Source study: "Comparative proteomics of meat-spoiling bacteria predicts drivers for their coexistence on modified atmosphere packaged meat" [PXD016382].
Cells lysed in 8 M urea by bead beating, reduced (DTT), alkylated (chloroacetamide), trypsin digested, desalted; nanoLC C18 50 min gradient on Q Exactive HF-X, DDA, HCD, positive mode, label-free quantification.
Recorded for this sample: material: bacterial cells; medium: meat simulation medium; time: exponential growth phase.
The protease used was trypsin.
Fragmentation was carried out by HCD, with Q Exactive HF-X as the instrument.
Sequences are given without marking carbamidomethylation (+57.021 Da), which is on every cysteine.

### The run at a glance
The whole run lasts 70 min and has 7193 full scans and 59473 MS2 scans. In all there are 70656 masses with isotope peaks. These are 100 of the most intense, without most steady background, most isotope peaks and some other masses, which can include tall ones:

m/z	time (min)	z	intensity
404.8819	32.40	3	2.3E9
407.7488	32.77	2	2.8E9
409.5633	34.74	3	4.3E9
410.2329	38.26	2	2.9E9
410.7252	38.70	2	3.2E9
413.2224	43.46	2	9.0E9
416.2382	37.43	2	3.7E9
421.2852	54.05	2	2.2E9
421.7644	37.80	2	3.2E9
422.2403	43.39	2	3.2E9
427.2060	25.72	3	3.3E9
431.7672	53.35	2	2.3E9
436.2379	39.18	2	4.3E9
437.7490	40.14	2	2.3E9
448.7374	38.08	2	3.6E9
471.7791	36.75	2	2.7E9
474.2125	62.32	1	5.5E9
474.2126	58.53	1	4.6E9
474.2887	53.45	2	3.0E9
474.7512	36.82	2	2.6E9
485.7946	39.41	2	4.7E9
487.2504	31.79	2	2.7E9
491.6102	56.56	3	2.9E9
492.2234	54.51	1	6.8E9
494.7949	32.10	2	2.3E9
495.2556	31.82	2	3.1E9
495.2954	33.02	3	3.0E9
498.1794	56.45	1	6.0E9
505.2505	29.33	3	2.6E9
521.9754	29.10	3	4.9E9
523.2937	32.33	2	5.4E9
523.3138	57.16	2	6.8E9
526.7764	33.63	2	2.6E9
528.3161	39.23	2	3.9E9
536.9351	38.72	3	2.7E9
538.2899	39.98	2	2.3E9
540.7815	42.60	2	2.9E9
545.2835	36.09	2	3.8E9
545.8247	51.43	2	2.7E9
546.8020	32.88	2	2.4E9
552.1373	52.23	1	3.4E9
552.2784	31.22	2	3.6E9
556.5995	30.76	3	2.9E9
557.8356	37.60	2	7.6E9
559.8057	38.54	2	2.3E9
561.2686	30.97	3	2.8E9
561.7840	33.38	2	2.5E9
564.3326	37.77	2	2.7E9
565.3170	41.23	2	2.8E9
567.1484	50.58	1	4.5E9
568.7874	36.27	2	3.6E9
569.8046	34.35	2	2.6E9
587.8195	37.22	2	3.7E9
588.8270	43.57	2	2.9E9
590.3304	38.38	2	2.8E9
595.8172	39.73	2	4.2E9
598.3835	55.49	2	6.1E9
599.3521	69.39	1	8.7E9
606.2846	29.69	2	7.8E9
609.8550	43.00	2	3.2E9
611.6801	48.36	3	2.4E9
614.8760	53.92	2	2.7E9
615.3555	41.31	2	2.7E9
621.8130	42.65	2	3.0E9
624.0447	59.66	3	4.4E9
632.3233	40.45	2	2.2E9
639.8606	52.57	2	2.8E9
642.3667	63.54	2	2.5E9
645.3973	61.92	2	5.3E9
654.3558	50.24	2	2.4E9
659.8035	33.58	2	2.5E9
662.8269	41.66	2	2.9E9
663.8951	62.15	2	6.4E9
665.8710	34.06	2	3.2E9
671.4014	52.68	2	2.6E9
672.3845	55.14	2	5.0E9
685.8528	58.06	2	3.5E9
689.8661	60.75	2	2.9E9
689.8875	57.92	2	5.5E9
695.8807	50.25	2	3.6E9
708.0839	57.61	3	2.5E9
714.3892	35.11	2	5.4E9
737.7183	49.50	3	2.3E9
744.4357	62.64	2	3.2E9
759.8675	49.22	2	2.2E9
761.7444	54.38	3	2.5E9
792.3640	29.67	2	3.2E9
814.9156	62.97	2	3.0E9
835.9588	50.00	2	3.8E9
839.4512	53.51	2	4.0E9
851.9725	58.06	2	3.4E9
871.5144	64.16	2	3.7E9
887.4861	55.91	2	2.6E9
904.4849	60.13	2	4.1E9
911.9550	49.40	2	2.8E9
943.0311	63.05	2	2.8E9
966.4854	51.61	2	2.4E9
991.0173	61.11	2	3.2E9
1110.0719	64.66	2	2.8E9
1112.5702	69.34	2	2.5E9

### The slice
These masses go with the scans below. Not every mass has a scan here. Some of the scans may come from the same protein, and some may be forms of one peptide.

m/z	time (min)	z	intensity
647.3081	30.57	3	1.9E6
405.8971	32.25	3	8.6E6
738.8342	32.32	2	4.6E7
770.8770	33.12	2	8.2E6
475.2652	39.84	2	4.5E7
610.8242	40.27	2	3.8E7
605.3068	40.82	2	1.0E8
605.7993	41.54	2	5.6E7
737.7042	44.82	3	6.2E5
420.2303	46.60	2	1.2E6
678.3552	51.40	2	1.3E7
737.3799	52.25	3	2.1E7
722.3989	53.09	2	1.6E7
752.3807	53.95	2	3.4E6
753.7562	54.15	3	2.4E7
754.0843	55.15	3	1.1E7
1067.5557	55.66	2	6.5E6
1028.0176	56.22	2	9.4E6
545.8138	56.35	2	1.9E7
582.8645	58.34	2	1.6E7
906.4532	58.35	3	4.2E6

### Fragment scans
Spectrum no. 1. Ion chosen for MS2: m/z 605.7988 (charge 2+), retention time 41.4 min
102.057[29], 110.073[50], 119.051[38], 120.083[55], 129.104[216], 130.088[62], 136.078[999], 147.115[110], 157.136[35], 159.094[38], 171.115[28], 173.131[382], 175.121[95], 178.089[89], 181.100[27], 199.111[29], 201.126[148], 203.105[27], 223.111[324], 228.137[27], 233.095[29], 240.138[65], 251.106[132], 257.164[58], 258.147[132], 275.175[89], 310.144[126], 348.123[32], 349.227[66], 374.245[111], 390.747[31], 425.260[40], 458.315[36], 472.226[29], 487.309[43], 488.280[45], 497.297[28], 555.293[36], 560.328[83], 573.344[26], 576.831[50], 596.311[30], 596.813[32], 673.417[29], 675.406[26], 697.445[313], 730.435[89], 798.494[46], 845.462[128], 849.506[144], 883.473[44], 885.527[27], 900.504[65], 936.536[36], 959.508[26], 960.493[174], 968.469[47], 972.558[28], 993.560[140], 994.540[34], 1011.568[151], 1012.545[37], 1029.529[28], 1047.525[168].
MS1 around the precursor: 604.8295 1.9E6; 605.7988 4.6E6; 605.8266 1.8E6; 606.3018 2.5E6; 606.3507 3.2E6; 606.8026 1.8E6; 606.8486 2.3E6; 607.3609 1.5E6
Assignment: YSDN[+0.9840]GLWVQK - 99%
Peak assignments: 129.10 -> y1-H2O+; 130.09 -> y1-NH3+; 136.08 -> imm. Y; 147.12 -> y1+; 159.09 -> imm. W; 171.12 -> internal-GL; 223.11 -> a2+; 228.14 -> internal-VQ; 233.10 -> b2-H2O+; 251.11 -> b2+; 257.16 -> y2-H2O+; 258.15 -> y2-NH3+; 275.18 -> y2+; 348.12 -> b3-H2O+; 374.25 -> y3+; 472.23 -> internal-N[+0.9840]GLW; 560.33 -> y4+; 673.42 -> y5+; 730.44 -> y6+; 845.46 -> y7+; 960.49 -> y8+; 1047.53 -> y9+

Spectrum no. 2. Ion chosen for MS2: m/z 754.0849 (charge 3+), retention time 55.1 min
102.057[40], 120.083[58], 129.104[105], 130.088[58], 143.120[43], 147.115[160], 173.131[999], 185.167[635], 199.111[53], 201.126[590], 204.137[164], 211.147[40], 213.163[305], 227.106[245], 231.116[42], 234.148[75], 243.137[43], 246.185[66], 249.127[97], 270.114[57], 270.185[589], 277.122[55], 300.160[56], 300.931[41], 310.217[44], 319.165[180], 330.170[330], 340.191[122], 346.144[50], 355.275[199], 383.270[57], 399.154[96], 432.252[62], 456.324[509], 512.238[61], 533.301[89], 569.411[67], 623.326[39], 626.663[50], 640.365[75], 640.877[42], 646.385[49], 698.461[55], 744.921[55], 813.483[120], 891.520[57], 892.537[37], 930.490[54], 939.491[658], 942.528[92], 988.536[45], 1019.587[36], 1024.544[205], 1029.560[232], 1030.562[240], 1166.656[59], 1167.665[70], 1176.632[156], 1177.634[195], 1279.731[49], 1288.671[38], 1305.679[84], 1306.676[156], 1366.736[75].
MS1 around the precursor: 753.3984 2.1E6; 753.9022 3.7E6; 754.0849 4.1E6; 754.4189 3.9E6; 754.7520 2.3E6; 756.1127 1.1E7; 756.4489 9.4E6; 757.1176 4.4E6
Assignment: VIGLPGDEISYKNDILTIN[+0.9840]GK - 99%
Peak assignments: 102.06 -> imm. E; 129.10 -> y1-H2O+; 130.09 -> y1-NH3+; 147.12 -> y1+; 185.17 -> a2+; 204.14 -> y2+; 213.16 -> b2+; 270.11 -> internal-PGD; 270.19 -> b3+; 319.17 -> y3+; 330.17 -> internal-EIS; 355.28 -> a4+; 383.27 -> b4+; 399.15 -> internal-PGDE; 432.25 -> y4+; 512.24 -> internal-PGDEI; 533.30 -> y5+; 646.39 -> y6+; 930.49 -> y17-H2O++; 939.49 -> y17++; 988.54 -> y9+; 1024.54 -> y19++; 1366.74 -> y12+

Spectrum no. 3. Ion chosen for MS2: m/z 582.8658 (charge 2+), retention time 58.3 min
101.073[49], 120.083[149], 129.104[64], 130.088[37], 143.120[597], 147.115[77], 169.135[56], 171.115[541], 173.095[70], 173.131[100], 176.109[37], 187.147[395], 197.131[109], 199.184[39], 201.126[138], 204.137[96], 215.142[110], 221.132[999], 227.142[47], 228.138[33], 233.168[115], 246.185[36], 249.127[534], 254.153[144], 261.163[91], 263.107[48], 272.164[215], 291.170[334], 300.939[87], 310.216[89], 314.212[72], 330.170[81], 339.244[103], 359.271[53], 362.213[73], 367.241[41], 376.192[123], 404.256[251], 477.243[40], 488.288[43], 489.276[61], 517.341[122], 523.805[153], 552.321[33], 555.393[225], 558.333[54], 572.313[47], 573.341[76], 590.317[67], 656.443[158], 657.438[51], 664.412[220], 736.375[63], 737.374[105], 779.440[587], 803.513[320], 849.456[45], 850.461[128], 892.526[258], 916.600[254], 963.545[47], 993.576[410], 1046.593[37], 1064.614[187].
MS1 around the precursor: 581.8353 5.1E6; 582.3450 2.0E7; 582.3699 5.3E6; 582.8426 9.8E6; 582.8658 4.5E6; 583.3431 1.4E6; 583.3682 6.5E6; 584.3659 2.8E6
Assignment: TFIFTPVIVK - 99%
Peak assignments: 120.08 -> imm. F; 129.10 -> y1-H2O+; 130.09 -> y1-NH3+; 147.12 -> y1+; 221.13 -> a2+; 246.19 -> y2+; 249.13 -> b2+; 310.22 -> internal-PVI; 359.27 -> y3+; 362.21 -> b3+; 555.39 -> y5+; 656.44 -> y6+; 803.51 -> y7+; 916.60 -> y8+
Another precursor seems to contribute: VATLDFLLSGK/2 at m/z 582.35, with 171.12 -> b2+; 204.14 -> y2+; 272.16 -> b3+; 291.17 -> y3+; 404.26 -> y4+; 517.34 -> y5+; 664.41 -> y6+; 779.44 -> y7+; 892.53 -> y8+; 993.58 -> y9+; 1064.61 -> y10+

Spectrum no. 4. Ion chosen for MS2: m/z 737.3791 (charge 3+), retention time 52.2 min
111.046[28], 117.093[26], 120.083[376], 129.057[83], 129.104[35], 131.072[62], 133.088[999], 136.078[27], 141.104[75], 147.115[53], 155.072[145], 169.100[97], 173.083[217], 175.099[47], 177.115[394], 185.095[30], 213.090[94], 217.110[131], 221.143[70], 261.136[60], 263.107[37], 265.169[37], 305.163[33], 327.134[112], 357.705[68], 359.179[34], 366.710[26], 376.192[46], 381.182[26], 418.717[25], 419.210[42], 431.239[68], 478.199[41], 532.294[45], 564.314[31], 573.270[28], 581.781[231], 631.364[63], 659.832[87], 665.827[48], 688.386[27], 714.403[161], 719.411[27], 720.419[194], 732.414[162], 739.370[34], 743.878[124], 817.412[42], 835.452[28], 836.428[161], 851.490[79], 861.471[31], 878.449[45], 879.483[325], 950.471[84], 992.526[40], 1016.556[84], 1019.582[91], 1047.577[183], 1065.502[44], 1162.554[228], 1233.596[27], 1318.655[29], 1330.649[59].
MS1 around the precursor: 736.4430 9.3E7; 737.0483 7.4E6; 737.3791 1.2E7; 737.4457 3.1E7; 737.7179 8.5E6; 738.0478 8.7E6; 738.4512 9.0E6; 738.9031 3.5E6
Assignment: RFDIVTFPAPDNPSENYVK isolated at M+1 - 99%
Peak assignments: 120.08 -> imm. F; 129.10 -> y1-H2O+; 136.08 -> imm. Y; 141.10 -> internal-PA-CO; 147.12 -> y1+; 169.10 -> internal-PA; 185.10 -> internal-PS; 213.09 -> internal-PD; 263.11 -> internal-FD; 327.13 -> internal-PDN; 357.71 -> b6-H2O++; 366.71 -> b6++; 376.19 -> internal-FDI; 381.18 -> internal-PAPD; 418.72 -> y7++; 419.21 -> b3+; 431.24 -> b7-H2O++; 532.29 -> b4+; 573.27 -> y10-NH3++; 581.78 -> y10++; 631.36 -> b5+; 665.83 -> y12++; 714.40 -> b6-H2O+; 732.41 -> b6+; 739.37 -> y6+; 836.43 -> y7+; 851.49 -> a7+; 861.47 -> b7-H2O+; 879.48 -> b7+; 950.47 -> y8+; 1019.58 -> a9+; 1047.58 -> b9+; 1065.50 -> y9+; 1162.55 -> y10+; 1233.60 -> y11+; 1330.65 -> y12+

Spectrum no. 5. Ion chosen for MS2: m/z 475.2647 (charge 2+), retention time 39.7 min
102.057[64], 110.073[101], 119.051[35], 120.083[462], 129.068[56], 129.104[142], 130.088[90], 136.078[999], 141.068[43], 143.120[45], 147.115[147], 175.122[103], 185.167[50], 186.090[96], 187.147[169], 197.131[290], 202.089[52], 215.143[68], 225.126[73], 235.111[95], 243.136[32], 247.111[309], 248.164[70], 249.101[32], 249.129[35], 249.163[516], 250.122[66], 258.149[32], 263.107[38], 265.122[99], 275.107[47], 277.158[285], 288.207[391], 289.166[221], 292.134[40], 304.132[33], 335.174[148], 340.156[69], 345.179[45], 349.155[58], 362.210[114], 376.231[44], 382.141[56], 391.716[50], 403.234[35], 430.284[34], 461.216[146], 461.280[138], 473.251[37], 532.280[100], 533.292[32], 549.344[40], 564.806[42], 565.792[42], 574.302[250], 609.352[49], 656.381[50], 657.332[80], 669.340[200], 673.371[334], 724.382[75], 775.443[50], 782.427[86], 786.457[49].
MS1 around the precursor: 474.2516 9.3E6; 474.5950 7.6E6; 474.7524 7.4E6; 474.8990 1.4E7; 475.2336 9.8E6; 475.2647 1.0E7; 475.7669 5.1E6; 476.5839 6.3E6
Assignment: YLVLGDNR - 99%
Peak assignments: 136.08 -> imm. Y; 175.12 -> y1+; 249.16 -> a2+; 277.16 -> b2+; 289.17 -> y2+; 376.23 -> b3+; 461.22 -> y4+; 574.30 -> y5+; 673.37 -> y6+; 786.46 -> y7+
Another precursor seems to contribute: EYANYLHEDLR/3 at m/z 474.90, with 288.21 -> y2+; 403.23 -> y3+; 532.28 -> y4+; 669.34 -> y5+; 782.43 -> y6+

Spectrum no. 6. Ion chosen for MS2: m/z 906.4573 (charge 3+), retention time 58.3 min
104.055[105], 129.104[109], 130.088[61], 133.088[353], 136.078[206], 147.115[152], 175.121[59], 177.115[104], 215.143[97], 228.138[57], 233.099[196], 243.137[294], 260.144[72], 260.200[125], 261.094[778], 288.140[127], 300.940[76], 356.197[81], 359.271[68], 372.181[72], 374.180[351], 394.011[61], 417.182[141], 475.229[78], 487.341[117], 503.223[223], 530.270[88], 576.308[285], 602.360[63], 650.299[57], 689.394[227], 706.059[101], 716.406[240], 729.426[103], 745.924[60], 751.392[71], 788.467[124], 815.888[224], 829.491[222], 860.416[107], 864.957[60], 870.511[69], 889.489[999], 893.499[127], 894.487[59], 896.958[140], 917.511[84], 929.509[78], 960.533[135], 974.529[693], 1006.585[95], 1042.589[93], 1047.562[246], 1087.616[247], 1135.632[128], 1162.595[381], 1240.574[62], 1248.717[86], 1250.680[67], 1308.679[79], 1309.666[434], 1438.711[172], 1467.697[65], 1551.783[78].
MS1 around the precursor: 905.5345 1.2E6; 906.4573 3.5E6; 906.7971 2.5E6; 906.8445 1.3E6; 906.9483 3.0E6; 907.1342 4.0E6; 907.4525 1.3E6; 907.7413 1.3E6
Assignment: KMNITYETN[+0.9840]GSLNYIGEVIGETAAK - 90%
Peak assignments: 104.06 -> imm. M; 129.10 -> y1-H2O+; 130.09 -> y1-NH3+; 136.08 -> imm. Y; 147.12 -> y1+; 260.14 -> b2+; 576.31 -> y6+; 689.39 -> y7+; 751.39 -> b6+; 788.47 -> y8+; 815.89 -> b14++; 917.51 -> y9+; 974.53 -> y10+; 1087.62 -> y11+; 1240.57 -> b11+; 1250.68 -> y12+; 1467.70 -> b13+

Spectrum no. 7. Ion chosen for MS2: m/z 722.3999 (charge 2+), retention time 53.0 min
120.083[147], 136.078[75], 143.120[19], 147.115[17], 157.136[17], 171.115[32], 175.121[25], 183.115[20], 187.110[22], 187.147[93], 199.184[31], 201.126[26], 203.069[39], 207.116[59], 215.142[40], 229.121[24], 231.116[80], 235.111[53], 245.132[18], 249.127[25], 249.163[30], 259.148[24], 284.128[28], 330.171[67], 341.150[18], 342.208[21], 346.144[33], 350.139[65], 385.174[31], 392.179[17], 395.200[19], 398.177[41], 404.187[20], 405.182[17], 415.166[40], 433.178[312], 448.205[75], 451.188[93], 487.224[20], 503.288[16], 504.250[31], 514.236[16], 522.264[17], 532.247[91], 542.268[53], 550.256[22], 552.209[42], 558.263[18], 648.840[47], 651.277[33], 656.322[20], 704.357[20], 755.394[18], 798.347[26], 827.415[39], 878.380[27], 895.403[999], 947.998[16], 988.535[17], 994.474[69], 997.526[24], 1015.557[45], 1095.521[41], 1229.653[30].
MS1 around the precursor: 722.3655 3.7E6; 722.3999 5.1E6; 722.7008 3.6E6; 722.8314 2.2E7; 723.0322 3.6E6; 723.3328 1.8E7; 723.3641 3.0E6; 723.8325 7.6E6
Assignment: TLDVGDQLVENLK - 90%
Peak assignments: 147.12 -> y1+; 187.15 -> a2+; 215.14 -> b2+; 330.17 -> b3+; 503.29 -> y4+; 1015.56 -> y9+; 1229.65 -> y11+
Another precursor seems to contribute: SDFTVPFVCGCR/2 at m/z 722.83, with 175.12 -> y1+; 203.07 -> b2+; 350.14 -> b3+; 392.18 -> y3+; 451.19 -> b4+; 550.26 -> b5+; 552.21 -> y4+; 651.28 -> y5+; 798.35 -> y6+; 895.40 -> y7+; 994.47 -> y8+; 1095.52 -> y9+

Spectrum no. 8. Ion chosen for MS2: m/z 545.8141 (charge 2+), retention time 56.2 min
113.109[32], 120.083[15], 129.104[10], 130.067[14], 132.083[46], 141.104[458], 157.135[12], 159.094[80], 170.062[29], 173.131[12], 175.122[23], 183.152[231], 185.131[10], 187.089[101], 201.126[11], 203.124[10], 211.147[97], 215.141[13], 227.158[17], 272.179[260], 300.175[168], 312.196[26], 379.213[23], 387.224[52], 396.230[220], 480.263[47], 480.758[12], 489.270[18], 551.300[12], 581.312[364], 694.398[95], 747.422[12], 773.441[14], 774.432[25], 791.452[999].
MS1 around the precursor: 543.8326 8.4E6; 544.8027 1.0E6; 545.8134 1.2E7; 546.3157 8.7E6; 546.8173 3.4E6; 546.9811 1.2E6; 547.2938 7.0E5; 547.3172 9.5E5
Assignment: IWPITTFGR - 99%
Peak assignments: 120.08 -> imm. F; 159.09 -> imm. W; 175.12 -> y1+; 183.15 -> internal-PI-CO; 211.15 -> internal-PI; 215.14 -> internal-IT; 272.18 -> a2+; 300.18 -> b2+; 312.20 -> internal-PIT; 379.21 -> y3+; 387.22 -> y7-H2O++; 396.23 -> y7++; 480.26 -> y4+; 480.76 -> y8-NH3++; 489.27 -> y8++; 581.31 -> y5+; 694.40 -> y6+; 773.44 -> y7-H2O+; 774.43 -> y7-NH3+; 791.45 -> y7+

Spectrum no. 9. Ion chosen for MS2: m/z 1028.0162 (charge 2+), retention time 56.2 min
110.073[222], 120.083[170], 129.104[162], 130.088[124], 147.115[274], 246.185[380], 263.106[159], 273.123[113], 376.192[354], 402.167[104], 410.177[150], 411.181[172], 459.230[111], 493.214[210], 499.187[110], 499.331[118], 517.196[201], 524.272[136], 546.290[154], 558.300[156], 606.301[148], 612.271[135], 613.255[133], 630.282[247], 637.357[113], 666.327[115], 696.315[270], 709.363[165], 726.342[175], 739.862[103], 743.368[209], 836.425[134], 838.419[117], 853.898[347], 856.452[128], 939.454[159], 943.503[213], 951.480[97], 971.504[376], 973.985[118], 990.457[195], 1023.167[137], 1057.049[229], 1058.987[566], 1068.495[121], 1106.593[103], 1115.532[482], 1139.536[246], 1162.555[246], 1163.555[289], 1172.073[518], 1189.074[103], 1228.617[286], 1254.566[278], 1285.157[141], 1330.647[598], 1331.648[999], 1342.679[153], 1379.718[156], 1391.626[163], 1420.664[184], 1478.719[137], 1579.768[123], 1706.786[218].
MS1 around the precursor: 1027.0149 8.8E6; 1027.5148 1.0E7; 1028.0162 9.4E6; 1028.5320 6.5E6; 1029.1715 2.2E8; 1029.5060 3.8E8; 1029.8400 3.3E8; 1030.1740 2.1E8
Assignment: FDIVTFPAPDN[+0.9840]PSENYVK isolated at M+1 - 45%; else FDIVTFPAPDNPSENYVK isolated at M+2 - 35%; else FDIVTFPAPDNPSEN[+0.9840]YVK isolated at M+1 - 5%
Peak assignments for the first candidate: 120.08 -> imm. F; 129.10 -> y1-H2O+; 130.09 -> y1-NH3+; 147.12 -> y1+; 246.19 -> y2+; 263.11 -> b2+; 376.19 -> b3+; 558.30 -> b5-H2O+; 836.43 -> y7+

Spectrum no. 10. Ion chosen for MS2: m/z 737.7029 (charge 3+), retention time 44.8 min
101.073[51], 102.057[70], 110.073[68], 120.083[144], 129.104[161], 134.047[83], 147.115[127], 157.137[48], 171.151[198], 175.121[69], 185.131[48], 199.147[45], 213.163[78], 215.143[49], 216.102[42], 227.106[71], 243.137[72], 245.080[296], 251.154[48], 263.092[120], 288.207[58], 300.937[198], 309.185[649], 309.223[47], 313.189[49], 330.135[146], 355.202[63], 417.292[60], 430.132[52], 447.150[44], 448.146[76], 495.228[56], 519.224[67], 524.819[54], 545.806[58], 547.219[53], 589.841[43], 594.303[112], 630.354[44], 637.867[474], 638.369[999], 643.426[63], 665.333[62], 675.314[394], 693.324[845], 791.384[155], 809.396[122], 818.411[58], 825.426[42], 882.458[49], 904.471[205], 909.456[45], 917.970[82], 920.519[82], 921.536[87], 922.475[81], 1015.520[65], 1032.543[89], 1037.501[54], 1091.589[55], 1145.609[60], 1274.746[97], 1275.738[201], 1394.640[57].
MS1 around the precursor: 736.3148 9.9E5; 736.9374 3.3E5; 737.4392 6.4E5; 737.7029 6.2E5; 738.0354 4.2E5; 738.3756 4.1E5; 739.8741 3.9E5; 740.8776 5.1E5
Assignment: HLEDVSQLDDNQKLQALED isolated at M+1 - 90%
Peak assignments: 101.07 -> imm. Q; 102.06 -> imm. E; 110.07 -> imm. H; 134.05 -> y1+; 245.08 -> y2-H2O+; 251.15 -> b2+; 263.09 -> y2+; 495.23 -> b4+; 594.30 -> b5+; 791.38 -> b7-H2O+; 809.40 -> b7+; 818.41 -> b14++; 904.47 -> b8-H2O+; 909.46 -> b16-NH3++; 917.97 -> b16++; 922.48 -> b8+; 1037.50 -> b9+; 1394.64 -> b12+

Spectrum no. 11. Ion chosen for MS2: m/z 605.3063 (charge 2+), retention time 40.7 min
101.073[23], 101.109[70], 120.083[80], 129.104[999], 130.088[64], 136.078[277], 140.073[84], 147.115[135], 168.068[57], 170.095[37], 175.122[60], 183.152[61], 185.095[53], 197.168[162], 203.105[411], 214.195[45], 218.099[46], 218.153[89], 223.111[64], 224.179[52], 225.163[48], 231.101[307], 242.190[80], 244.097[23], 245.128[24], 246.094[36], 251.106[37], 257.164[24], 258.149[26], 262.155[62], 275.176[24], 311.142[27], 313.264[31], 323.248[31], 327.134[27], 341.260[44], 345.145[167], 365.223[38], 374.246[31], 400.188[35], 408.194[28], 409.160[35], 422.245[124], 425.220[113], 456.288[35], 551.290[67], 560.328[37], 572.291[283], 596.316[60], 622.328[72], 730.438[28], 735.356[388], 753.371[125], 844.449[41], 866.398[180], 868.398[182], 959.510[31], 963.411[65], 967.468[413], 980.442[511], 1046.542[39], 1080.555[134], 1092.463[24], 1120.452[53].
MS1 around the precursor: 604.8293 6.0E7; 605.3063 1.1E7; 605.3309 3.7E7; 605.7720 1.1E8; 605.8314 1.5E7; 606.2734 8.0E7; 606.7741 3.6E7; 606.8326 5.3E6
Compared with scan 1, the neutral mass is about 0.99 Da lighter. Recurring here: that scan's b2+, y1+, y2+, y3+, y4+ and y6+. Moved by the same mass: that scan's y8+ to 959.51, y9+ to 1046.54.
Assignment: YSDNGLWVQK - 90%
Peak assignments: 101.07 -> imm. Q; 101.11 -> imm. K; 129.10 -> y1-H2O+; 130.09 -> y1-NH3+; 136.08 -> imm. Y; 147.12 -> y1+; 223.11 -> a2+; 251.11 -> b2+; 257.16 -> y2-H2O+; 258.15 -> y2-NH3+; 275.18 -> y2+; 374.25 -> y3+; 560.33 -> y4+; 730.44 -> y6+; 959.51 -> y8+; 1046.54 -> y9+
Another precursor seems to contribute: TENMYFYSR/2 at m/z 605.77, with 175.12 -> y1+; 231.10 -> b2+; 262.16 -> y2+; 345.15 -> b3+; 425.22 -> y3+; 572.29 -> y4+; 735.36 -> y5+; 866.40 -> y6+; 980.44 -> y7+

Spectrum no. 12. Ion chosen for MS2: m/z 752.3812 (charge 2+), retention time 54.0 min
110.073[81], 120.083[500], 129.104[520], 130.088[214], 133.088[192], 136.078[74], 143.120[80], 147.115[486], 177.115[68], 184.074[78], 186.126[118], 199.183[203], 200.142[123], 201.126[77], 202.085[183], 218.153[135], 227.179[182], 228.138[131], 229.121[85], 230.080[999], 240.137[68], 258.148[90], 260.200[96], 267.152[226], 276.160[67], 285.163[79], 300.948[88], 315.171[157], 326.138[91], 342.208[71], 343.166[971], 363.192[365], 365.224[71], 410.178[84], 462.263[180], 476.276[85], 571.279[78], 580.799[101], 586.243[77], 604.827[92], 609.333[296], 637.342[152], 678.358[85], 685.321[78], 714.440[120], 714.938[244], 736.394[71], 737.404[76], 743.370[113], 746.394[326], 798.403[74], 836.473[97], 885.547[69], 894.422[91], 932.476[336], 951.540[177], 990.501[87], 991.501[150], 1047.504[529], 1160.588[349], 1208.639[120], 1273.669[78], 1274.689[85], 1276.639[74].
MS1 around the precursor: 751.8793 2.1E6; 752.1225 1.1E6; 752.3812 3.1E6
Assignment: NDLLDWHFVSEK isolated at M+1 - 99%
Peak assignments: 110.07 -> imm. H; 120.08 -> imm. F; 129.10 -> y1-H2O+; 130.09 -> y1-NH3+; 147.12 -> y1+; 199.18 -> internal-LL-CO; 201.13 -> internal-DL-CO; 202.09 -> a2+; 227.18 -> internal-LL; 229.12 -> internal-DL; 230.08 -> b2+; 258.15 -> y2-H2O+; 276.16 -> y2+; 315.17 -> a3+; 326.14 -> b3-NH3+; 342.21 -> internal-DLL; 343.17 -> b3+; 363.19 -> y3+; 462.26 -> y4+; 571.28 -> b5+; 580.80 -> y9++; 609.33 -> y5+; 637.34 -> y10++; 743.37 -> precursor-NH3++; 746.39 -> y6+; 894.42 -> b7+; 932.48 -> y7+; 1047.50 -> y8+; 1160.59 -> y9+; 1273.67 -> y10+

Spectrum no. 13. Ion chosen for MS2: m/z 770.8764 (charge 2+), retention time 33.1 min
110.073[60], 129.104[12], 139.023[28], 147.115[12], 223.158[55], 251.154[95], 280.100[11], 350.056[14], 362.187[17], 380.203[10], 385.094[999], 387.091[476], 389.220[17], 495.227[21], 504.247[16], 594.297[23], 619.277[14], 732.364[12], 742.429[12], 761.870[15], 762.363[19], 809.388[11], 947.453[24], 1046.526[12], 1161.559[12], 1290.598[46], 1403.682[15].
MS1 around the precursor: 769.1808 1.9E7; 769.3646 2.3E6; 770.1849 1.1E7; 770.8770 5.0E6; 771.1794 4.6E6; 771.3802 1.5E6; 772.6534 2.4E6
Assignment: HLEDVSQLDDNQK - 99%
Peak assignments: 110.07 -> imm. H; 129.10 -> y1-H2O+; 147.12 -> y1+; 223.16 -> a2+; 251.15 -> b2+; 362.19 -> b3-H2O+; 380.20 -> b3+; 389.22 -> y3+; 495.23 -> b4+; 504.25 -> y4+; 594.30 -> b5+; 619.28 -> y5+; 732.36 -> y6+; 761.87 -> precursor-H2O++; 762.36 -> precursor-NH3++; 809.39 -> b7+; 947.45 -> y8+; 1046.53 -> y9+; 1161.56 -> y10+; 1290.60 -> y11+; 1403.68 -> y12+

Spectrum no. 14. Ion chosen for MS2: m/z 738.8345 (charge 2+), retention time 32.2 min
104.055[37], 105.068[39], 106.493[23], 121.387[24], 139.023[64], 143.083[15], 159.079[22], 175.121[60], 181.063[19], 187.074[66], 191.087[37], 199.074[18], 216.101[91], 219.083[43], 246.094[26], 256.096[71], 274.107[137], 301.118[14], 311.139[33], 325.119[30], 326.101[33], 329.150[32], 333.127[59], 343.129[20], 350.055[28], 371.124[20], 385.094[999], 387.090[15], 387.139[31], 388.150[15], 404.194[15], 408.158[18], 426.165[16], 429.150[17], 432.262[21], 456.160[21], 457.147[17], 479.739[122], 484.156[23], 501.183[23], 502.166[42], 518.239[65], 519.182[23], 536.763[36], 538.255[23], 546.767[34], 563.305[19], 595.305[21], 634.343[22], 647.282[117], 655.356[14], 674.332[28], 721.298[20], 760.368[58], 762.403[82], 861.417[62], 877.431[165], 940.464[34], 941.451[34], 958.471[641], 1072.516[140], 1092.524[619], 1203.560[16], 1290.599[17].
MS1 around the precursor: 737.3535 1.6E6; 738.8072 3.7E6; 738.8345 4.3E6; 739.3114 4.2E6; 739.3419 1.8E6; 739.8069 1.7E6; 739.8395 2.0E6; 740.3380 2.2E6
Assignment: GESMNPTLENNDR - 99%
Peak assignments: 104.06 -> imm. M; 159.08 -> a2+; 175.12 -> y1+; 187.07 -> b2+; 256.10 -> b3-H2O+; 274.11 -> b3+; 333.13 -> internal-SMN; 387.14 -> b4-H2O+; 404.19 -> y3+; 479.74 -> y8++; 501.18 -> b5-H2O+; 502.17 -> b5-NH3+; 518.24 -> y4+; 536.76 -> y9++; 647.28 -> y5+; 760.37 -> y6+; 861.42 -> y7+; 940.46 -> y8-H2O+; 941.45 -> y8-NH3+; 958.47 -> y8+; 1072.52 -> y9+; 1203.56 -> y10+; 1290.60 -> y11+

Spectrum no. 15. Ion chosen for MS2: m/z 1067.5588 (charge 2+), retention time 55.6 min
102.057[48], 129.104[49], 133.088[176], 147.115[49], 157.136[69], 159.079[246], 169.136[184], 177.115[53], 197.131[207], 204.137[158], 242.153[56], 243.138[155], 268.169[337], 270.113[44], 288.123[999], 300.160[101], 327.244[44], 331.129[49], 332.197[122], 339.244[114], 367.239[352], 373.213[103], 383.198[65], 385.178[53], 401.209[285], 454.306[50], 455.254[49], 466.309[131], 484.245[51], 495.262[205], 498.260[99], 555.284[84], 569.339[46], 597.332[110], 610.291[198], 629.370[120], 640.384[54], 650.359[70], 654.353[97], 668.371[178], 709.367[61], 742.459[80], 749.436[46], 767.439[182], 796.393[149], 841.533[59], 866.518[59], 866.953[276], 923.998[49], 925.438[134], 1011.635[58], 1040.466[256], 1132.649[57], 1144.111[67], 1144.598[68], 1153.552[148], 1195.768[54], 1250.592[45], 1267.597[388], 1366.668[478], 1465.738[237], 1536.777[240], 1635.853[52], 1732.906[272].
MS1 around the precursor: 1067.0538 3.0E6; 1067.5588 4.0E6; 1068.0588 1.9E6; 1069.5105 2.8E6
Assignment: TGELPVAVVNLDESVDYQGK isolated at M+1 - 99%
Peak assignments: 102.06 -> imm. E; 129.10 -> y1-H2O+; 147.12 -> y1+; 159.08 -> b2+; 169.14 -> internal-PV-CO; 197.13 -> internal-PV; 204.14 -> y2+; 243.14 -> internal-EL; 268.17 -> internal-PVA; 270.11 -> b3-H2O+; 288.12 -> b3+; 300.16 -> internal-GEL; 332.20 -> y3+; 367.24 -> internal-PVAV; 373.21 -> a4+; 383.20 -> b4-H2O+; 401.21 -> b4+; 466.31 -> internal-PVAVV; 495.26 -> y4+; 498.26 -> b5+; 569.34 -> a6+; 597.33 -> b6+; 610.29 -> y5+; 650.36 -> b7-H2O+; 668.37 -> b7+; 709.37 -> y6+; 749.44 -> b8-H2O+; 767.44 -> b8+; 796.39 -> y7+; 866.95 -> y16++; 925.44 -> y8+; 1040.47 -> y9+; 1153.55 -> y10+; 1267.60 -> y11+; 1366.67 -> y12+; 1465.74 -> y13+; 1536.78 -> y14+; 1635.85 -> y15+; 1732.91 -> y16+

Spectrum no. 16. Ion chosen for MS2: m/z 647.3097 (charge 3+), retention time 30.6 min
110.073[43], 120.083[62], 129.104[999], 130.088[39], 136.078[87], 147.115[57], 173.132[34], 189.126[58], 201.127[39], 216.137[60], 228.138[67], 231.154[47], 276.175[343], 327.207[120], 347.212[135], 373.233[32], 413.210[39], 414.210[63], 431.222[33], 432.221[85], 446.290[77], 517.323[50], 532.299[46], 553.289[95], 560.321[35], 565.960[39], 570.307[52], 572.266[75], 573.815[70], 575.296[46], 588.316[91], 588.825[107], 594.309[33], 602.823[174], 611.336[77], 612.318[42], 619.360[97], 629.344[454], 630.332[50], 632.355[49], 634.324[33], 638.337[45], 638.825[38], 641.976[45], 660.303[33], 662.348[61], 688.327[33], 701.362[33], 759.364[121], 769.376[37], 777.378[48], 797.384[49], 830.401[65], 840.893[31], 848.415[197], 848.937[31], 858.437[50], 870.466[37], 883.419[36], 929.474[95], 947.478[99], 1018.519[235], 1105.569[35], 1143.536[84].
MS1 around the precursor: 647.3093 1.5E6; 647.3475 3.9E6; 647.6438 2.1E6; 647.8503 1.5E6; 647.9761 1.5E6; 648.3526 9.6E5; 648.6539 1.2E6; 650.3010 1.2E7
Assignment: KMITCYPYNGHEGGGQK - 75%
Peak assignments: 110.07 -> imm. H; 129.10 -> y1-H2O+; 130.09 -> y1-NH3+; 136.08 -> imm. Y; 147.12 -> y1+; 373.23 -> b3+; 572.27 -> y11++; 575.30 -> y6+; 634.32 -> b5+; 769.38 -> y8+; 797.38 -> b6+; 840.89 -> y15++; 883.42 -> y9+; 1143.54 -> y11+

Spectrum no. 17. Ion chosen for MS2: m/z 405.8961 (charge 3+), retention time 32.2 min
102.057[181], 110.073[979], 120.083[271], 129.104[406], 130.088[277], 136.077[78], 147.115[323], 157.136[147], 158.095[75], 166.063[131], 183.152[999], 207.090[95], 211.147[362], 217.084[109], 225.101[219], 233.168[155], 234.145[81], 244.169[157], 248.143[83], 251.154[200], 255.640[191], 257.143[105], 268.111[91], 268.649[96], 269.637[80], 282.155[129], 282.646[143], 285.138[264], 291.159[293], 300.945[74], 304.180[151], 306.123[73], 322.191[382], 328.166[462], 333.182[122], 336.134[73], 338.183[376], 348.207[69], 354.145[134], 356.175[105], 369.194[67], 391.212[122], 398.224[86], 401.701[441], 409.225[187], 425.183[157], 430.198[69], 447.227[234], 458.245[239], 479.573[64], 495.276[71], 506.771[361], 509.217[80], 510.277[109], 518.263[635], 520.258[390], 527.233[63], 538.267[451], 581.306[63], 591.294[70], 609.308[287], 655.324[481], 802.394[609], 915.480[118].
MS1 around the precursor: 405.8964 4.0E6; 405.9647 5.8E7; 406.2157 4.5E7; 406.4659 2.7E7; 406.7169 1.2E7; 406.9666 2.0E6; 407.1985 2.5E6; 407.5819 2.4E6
Assignment: NASTLLDKEPK - 90%
Peak assignments: 129.10 -> y1-H2O+; 130.09 -> y1-NH3+; 147.12 -> y1+; 158.10 -> a2+; 244.17 -> y2+; 251.15 -> y4++; 356.18 -> y3-NH3+

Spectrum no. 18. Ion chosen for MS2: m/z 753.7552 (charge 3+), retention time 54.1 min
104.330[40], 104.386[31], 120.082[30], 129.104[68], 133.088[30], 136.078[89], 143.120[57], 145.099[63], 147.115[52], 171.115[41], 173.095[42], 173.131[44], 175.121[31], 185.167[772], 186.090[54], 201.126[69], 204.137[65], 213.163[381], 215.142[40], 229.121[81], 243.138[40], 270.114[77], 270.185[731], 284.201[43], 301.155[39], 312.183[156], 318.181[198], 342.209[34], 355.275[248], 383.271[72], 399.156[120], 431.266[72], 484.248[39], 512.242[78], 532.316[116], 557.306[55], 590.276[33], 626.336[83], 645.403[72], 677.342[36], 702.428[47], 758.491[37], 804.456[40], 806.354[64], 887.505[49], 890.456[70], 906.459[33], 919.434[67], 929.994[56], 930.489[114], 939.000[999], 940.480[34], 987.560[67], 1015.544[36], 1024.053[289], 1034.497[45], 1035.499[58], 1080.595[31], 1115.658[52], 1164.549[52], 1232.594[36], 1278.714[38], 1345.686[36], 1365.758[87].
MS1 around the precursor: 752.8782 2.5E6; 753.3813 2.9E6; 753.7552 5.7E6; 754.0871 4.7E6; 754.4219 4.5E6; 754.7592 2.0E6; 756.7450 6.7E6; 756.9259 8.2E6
Against scan 2, this peptide measures about 0.99 Da lighter. The peaks in common include scan 2's b2+, b3+, b4+, y1+ and y2+. Shifted by that mass: that scan's y3+ to 318.18, y4+ to 431.27, y5+ to 532.32, y6+ to 645.40, y9+ to 987.56.
Assignment: VIGLPGDEISYKNDILTINGK - 99%
Peak assignments: 129.10 -> y1-H2O+; 136.08 -> imm. Y; 143.12 -> internal-IG-CO; 147.12 -> y1+; 171.12 -> internal-IG; 173.13 -> internal-IS-CO; 185.17 -> a2+; 201.13 -> internal-IS; 204.14 -> y2+; 213.16 -> b2+; 215.14 -> internal-LT; 229.12 -> internal-DI; 243.14 -> internal-EI; 270.11 -> internal-PGD; 270.19 -> b3+; 284.20 -> internal-IGL; 301.16 -> y3-NH3+; 318.18 -> y3+; 342.21 -> internal-DIL; 355.28 -> a4+; 383.27 -> b4+; 399.16 -> internal-PGDE; 431.27 -> y4+; 512.24 -> internal-PGDEI; 532.32 -> y5+; 645.40 -> y6+; 758.49 -> y7+; 929.99 -> y17-H2O++; 930.49 -> y17-NH3++; 939.00 -> y17++; 987.56 -> y9+; 1015.54 -> y19-NH3++; 1024.05 -> y19++; 1080.60 -> y20++; 1115.66 -> y10+; 1278.71 -> y11+; 1365.76 -> y12+

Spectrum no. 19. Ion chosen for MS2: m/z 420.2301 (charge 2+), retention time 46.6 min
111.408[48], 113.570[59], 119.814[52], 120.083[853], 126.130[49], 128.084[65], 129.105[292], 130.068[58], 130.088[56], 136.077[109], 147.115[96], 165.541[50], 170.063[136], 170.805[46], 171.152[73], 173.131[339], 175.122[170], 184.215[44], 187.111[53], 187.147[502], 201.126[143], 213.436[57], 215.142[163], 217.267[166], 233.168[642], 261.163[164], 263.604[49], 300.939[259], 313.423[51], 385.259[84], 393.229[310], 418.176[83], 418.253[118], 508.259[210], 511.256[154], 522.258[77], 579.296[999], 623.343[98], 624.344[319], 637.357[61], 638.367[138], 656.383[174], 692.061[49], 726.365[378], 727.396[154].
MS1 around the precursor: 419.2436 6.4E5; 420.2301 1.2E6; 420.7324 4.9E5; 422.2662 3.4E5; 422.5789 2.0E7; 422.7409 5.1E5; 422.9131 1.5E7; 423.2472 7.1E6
Assignment: LFADAFR - 99%
Peak assignments: 120.08 -> imm. F; 175.12 -> y1+; 233.17 -> a2+; 261.16 -> b2+; 393.23 -> y3+; 508.26 -> y4+; 579.30 -> y5+; 726.37 -> y6+

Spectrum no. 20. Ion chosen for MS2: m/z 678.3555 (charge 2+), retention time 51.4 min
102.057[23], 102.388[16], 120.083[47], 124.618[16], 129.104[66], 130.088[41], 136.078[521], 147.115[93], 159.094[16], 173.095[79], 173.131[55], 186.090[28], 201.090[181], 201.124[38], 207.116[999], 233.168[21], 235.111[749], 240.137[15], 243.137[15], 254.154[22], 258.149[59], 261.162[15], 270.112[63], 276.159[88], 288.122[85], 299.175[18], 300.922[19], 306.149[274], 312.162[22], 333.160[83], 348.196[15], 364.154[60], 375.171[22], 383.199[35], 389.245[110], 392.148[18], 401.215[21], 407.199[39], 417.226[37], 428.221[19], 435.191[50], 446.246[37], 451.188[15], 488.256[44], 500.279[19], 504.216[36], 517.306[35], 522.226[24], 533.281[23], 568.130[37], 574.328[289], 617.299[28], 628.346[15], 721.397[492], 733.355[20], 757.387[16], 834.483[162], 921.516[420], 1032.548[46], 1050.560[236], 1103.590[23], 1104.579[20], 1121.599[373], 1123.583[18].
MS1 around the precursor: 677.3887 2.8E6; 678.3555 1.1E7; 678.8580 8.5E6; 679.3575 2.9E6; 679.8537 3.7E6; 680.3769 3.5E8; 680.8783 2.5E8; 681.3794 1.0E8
Assignment: AYAESIFGQIEK - 99%
Peak assignments: 102.06 -> imm. E; 120.08 -> imm. F; 129.10 -> y1-H2O+; 130.09 -> y1-NH3+; 136.08 -> imm. Y; 147.12 -> y1+; 173.10 -> internal-AE-CO; 173.13 -> internal-SI-CO; 186.09 -> internal-GQ; 201.09 -> internal-AE; 201.12 -> internal-SI; 207.12 -> a2+; 233.17 -> internal-IF-CO; 235.11 -> b2+; 243.14 -> internal-IE; 258.15 -> y2-H2O+; 261.16 -> internal-IF; 270.11 -> internal-AES-H2O; 276.16 -> y2+; 288.12 -> internal-AES; 299.18 -> internal-GQI; 306.15 -> b3+; 333.16 -> internal-FGQ; 348.20 -> internal-SIF; 364.15 -> internal-YAE; 389.25 -> y3+; 407.20 -> a4+; 428.22 -> internal-GQIE; 435.19 -> b4+; 446.25 -> internal-IFGQ; 451.19 -> internal-YAES; 500.28 -> y4-NH3+; 504.22 -> b5-H2O+; 517.31 -> y4+; 522.23 -> b5+; 574.33 -> y5+; 617.30 -> b6-H2O+; 721.40 -> y6+; 834.48 -> y7+; 921.52 -> y8+; 1032.55 -> y9-H2O+; 1050.56 -> y9+; 1103.59 -> y10-H2O+; 1104.58 -> y10-NH3+; 1121.60 -> y10+

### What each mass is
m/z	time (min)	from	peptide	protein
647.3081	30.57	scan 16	KMITCYPYNGHEGGGQK (uncertain)	Acetyl xylan esterase domain-containing protein (A0A7Z8CZ67), if the peptide is right
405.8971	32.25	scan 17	NASTLLDKEPK	YhgE/Pip domain-containing protein (A0AAW8RAD5)
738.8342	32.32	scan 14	GESMNPTLENNDR	lepB
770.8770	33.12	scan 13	HLEDVSQLDDNQK	a variant or close relative of YhgE/Pip domain-containing protein (A0AAW8RAD5)
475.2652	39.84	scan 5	YLVLGDNR	lepB
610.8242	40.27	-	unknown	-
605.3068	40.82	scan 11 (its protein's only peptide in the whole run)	YSDNGLWVQK	Glycine cleavage system protein H (A0AAW8RAQ2) (rests on one peptide)
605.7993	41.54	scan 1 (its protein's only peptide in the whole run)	YSDN[+0.9840]GLWVQK	Glycine cleavage system protein H (A0AAW8RAQ2) (rests on one peptide)
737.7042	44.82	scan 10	HLEDVSQLDDNQKLQALED isolated at M+1	a variant or close relative of YhgE/Pip domain-containing protein (A0AAW8RAD5)
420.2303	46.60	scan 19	LFADAFR	Acetyl xylan esterase domain-containing protein (A0A7Z8CZ67)
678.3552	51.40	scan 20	AYAESIFGQIEK	YhgE/Pip domain-containing protein (A0AAW8RAD5)
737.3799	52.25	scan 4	RFDIVTFPAPDNPSENYVK isolated at M+1	lepB
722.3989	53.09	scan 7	TLDVGDQLVENLK	YhgE/Pip domain-containing protein (A0AAW8RAD5)
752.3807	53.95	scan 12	NDLLDWHFVSEK isolated at M+1	YhgE/Pip domain-containing protein (A0AAW8RAD5)
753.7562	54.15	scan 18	VIGLPGDEISYKNDILTINGK	lepB
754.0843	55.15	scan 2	VIGLPGDEISYKNDILTIN[+0.9840]GK	lepB
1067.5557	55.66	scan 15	TGELPVAVVNLDESVDYQGK isolated at M+1	YhgE/Pip domain-containing protein (A0AAW8RAD5)
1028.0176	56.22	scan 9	FDIVTFPAPDN[+0.9840]PSENYVK isolated at M+1 (uncertain)	lepB
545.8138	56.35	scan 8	IWPITTFGR	lepB
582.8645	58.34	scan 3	TFIFTPVIVK	lepB
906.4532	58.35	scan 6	KMNITYETN[+0.9840]GSLNYIGEVIGETAAK	YhgE/Pip domain-containing protein (A0AAW8RAD5)

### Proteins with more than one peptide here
- Scans 2, 3, 4, 5, 8, 9, 14 and 18: 7 peptides of Signal peptidase I (lepB, A0A2R8A1E7). These scans cover residues 41-63, 74-92, 94-114, 154-161 and 186-194 of its 199 residues.
- Scans 6, 7, 10, 12, 13, 15, 17 and 20: 8 peptides of YhgE/Pip domain-containing protein (MX635_09980, A0AAW8RAD5) or of its close relatives.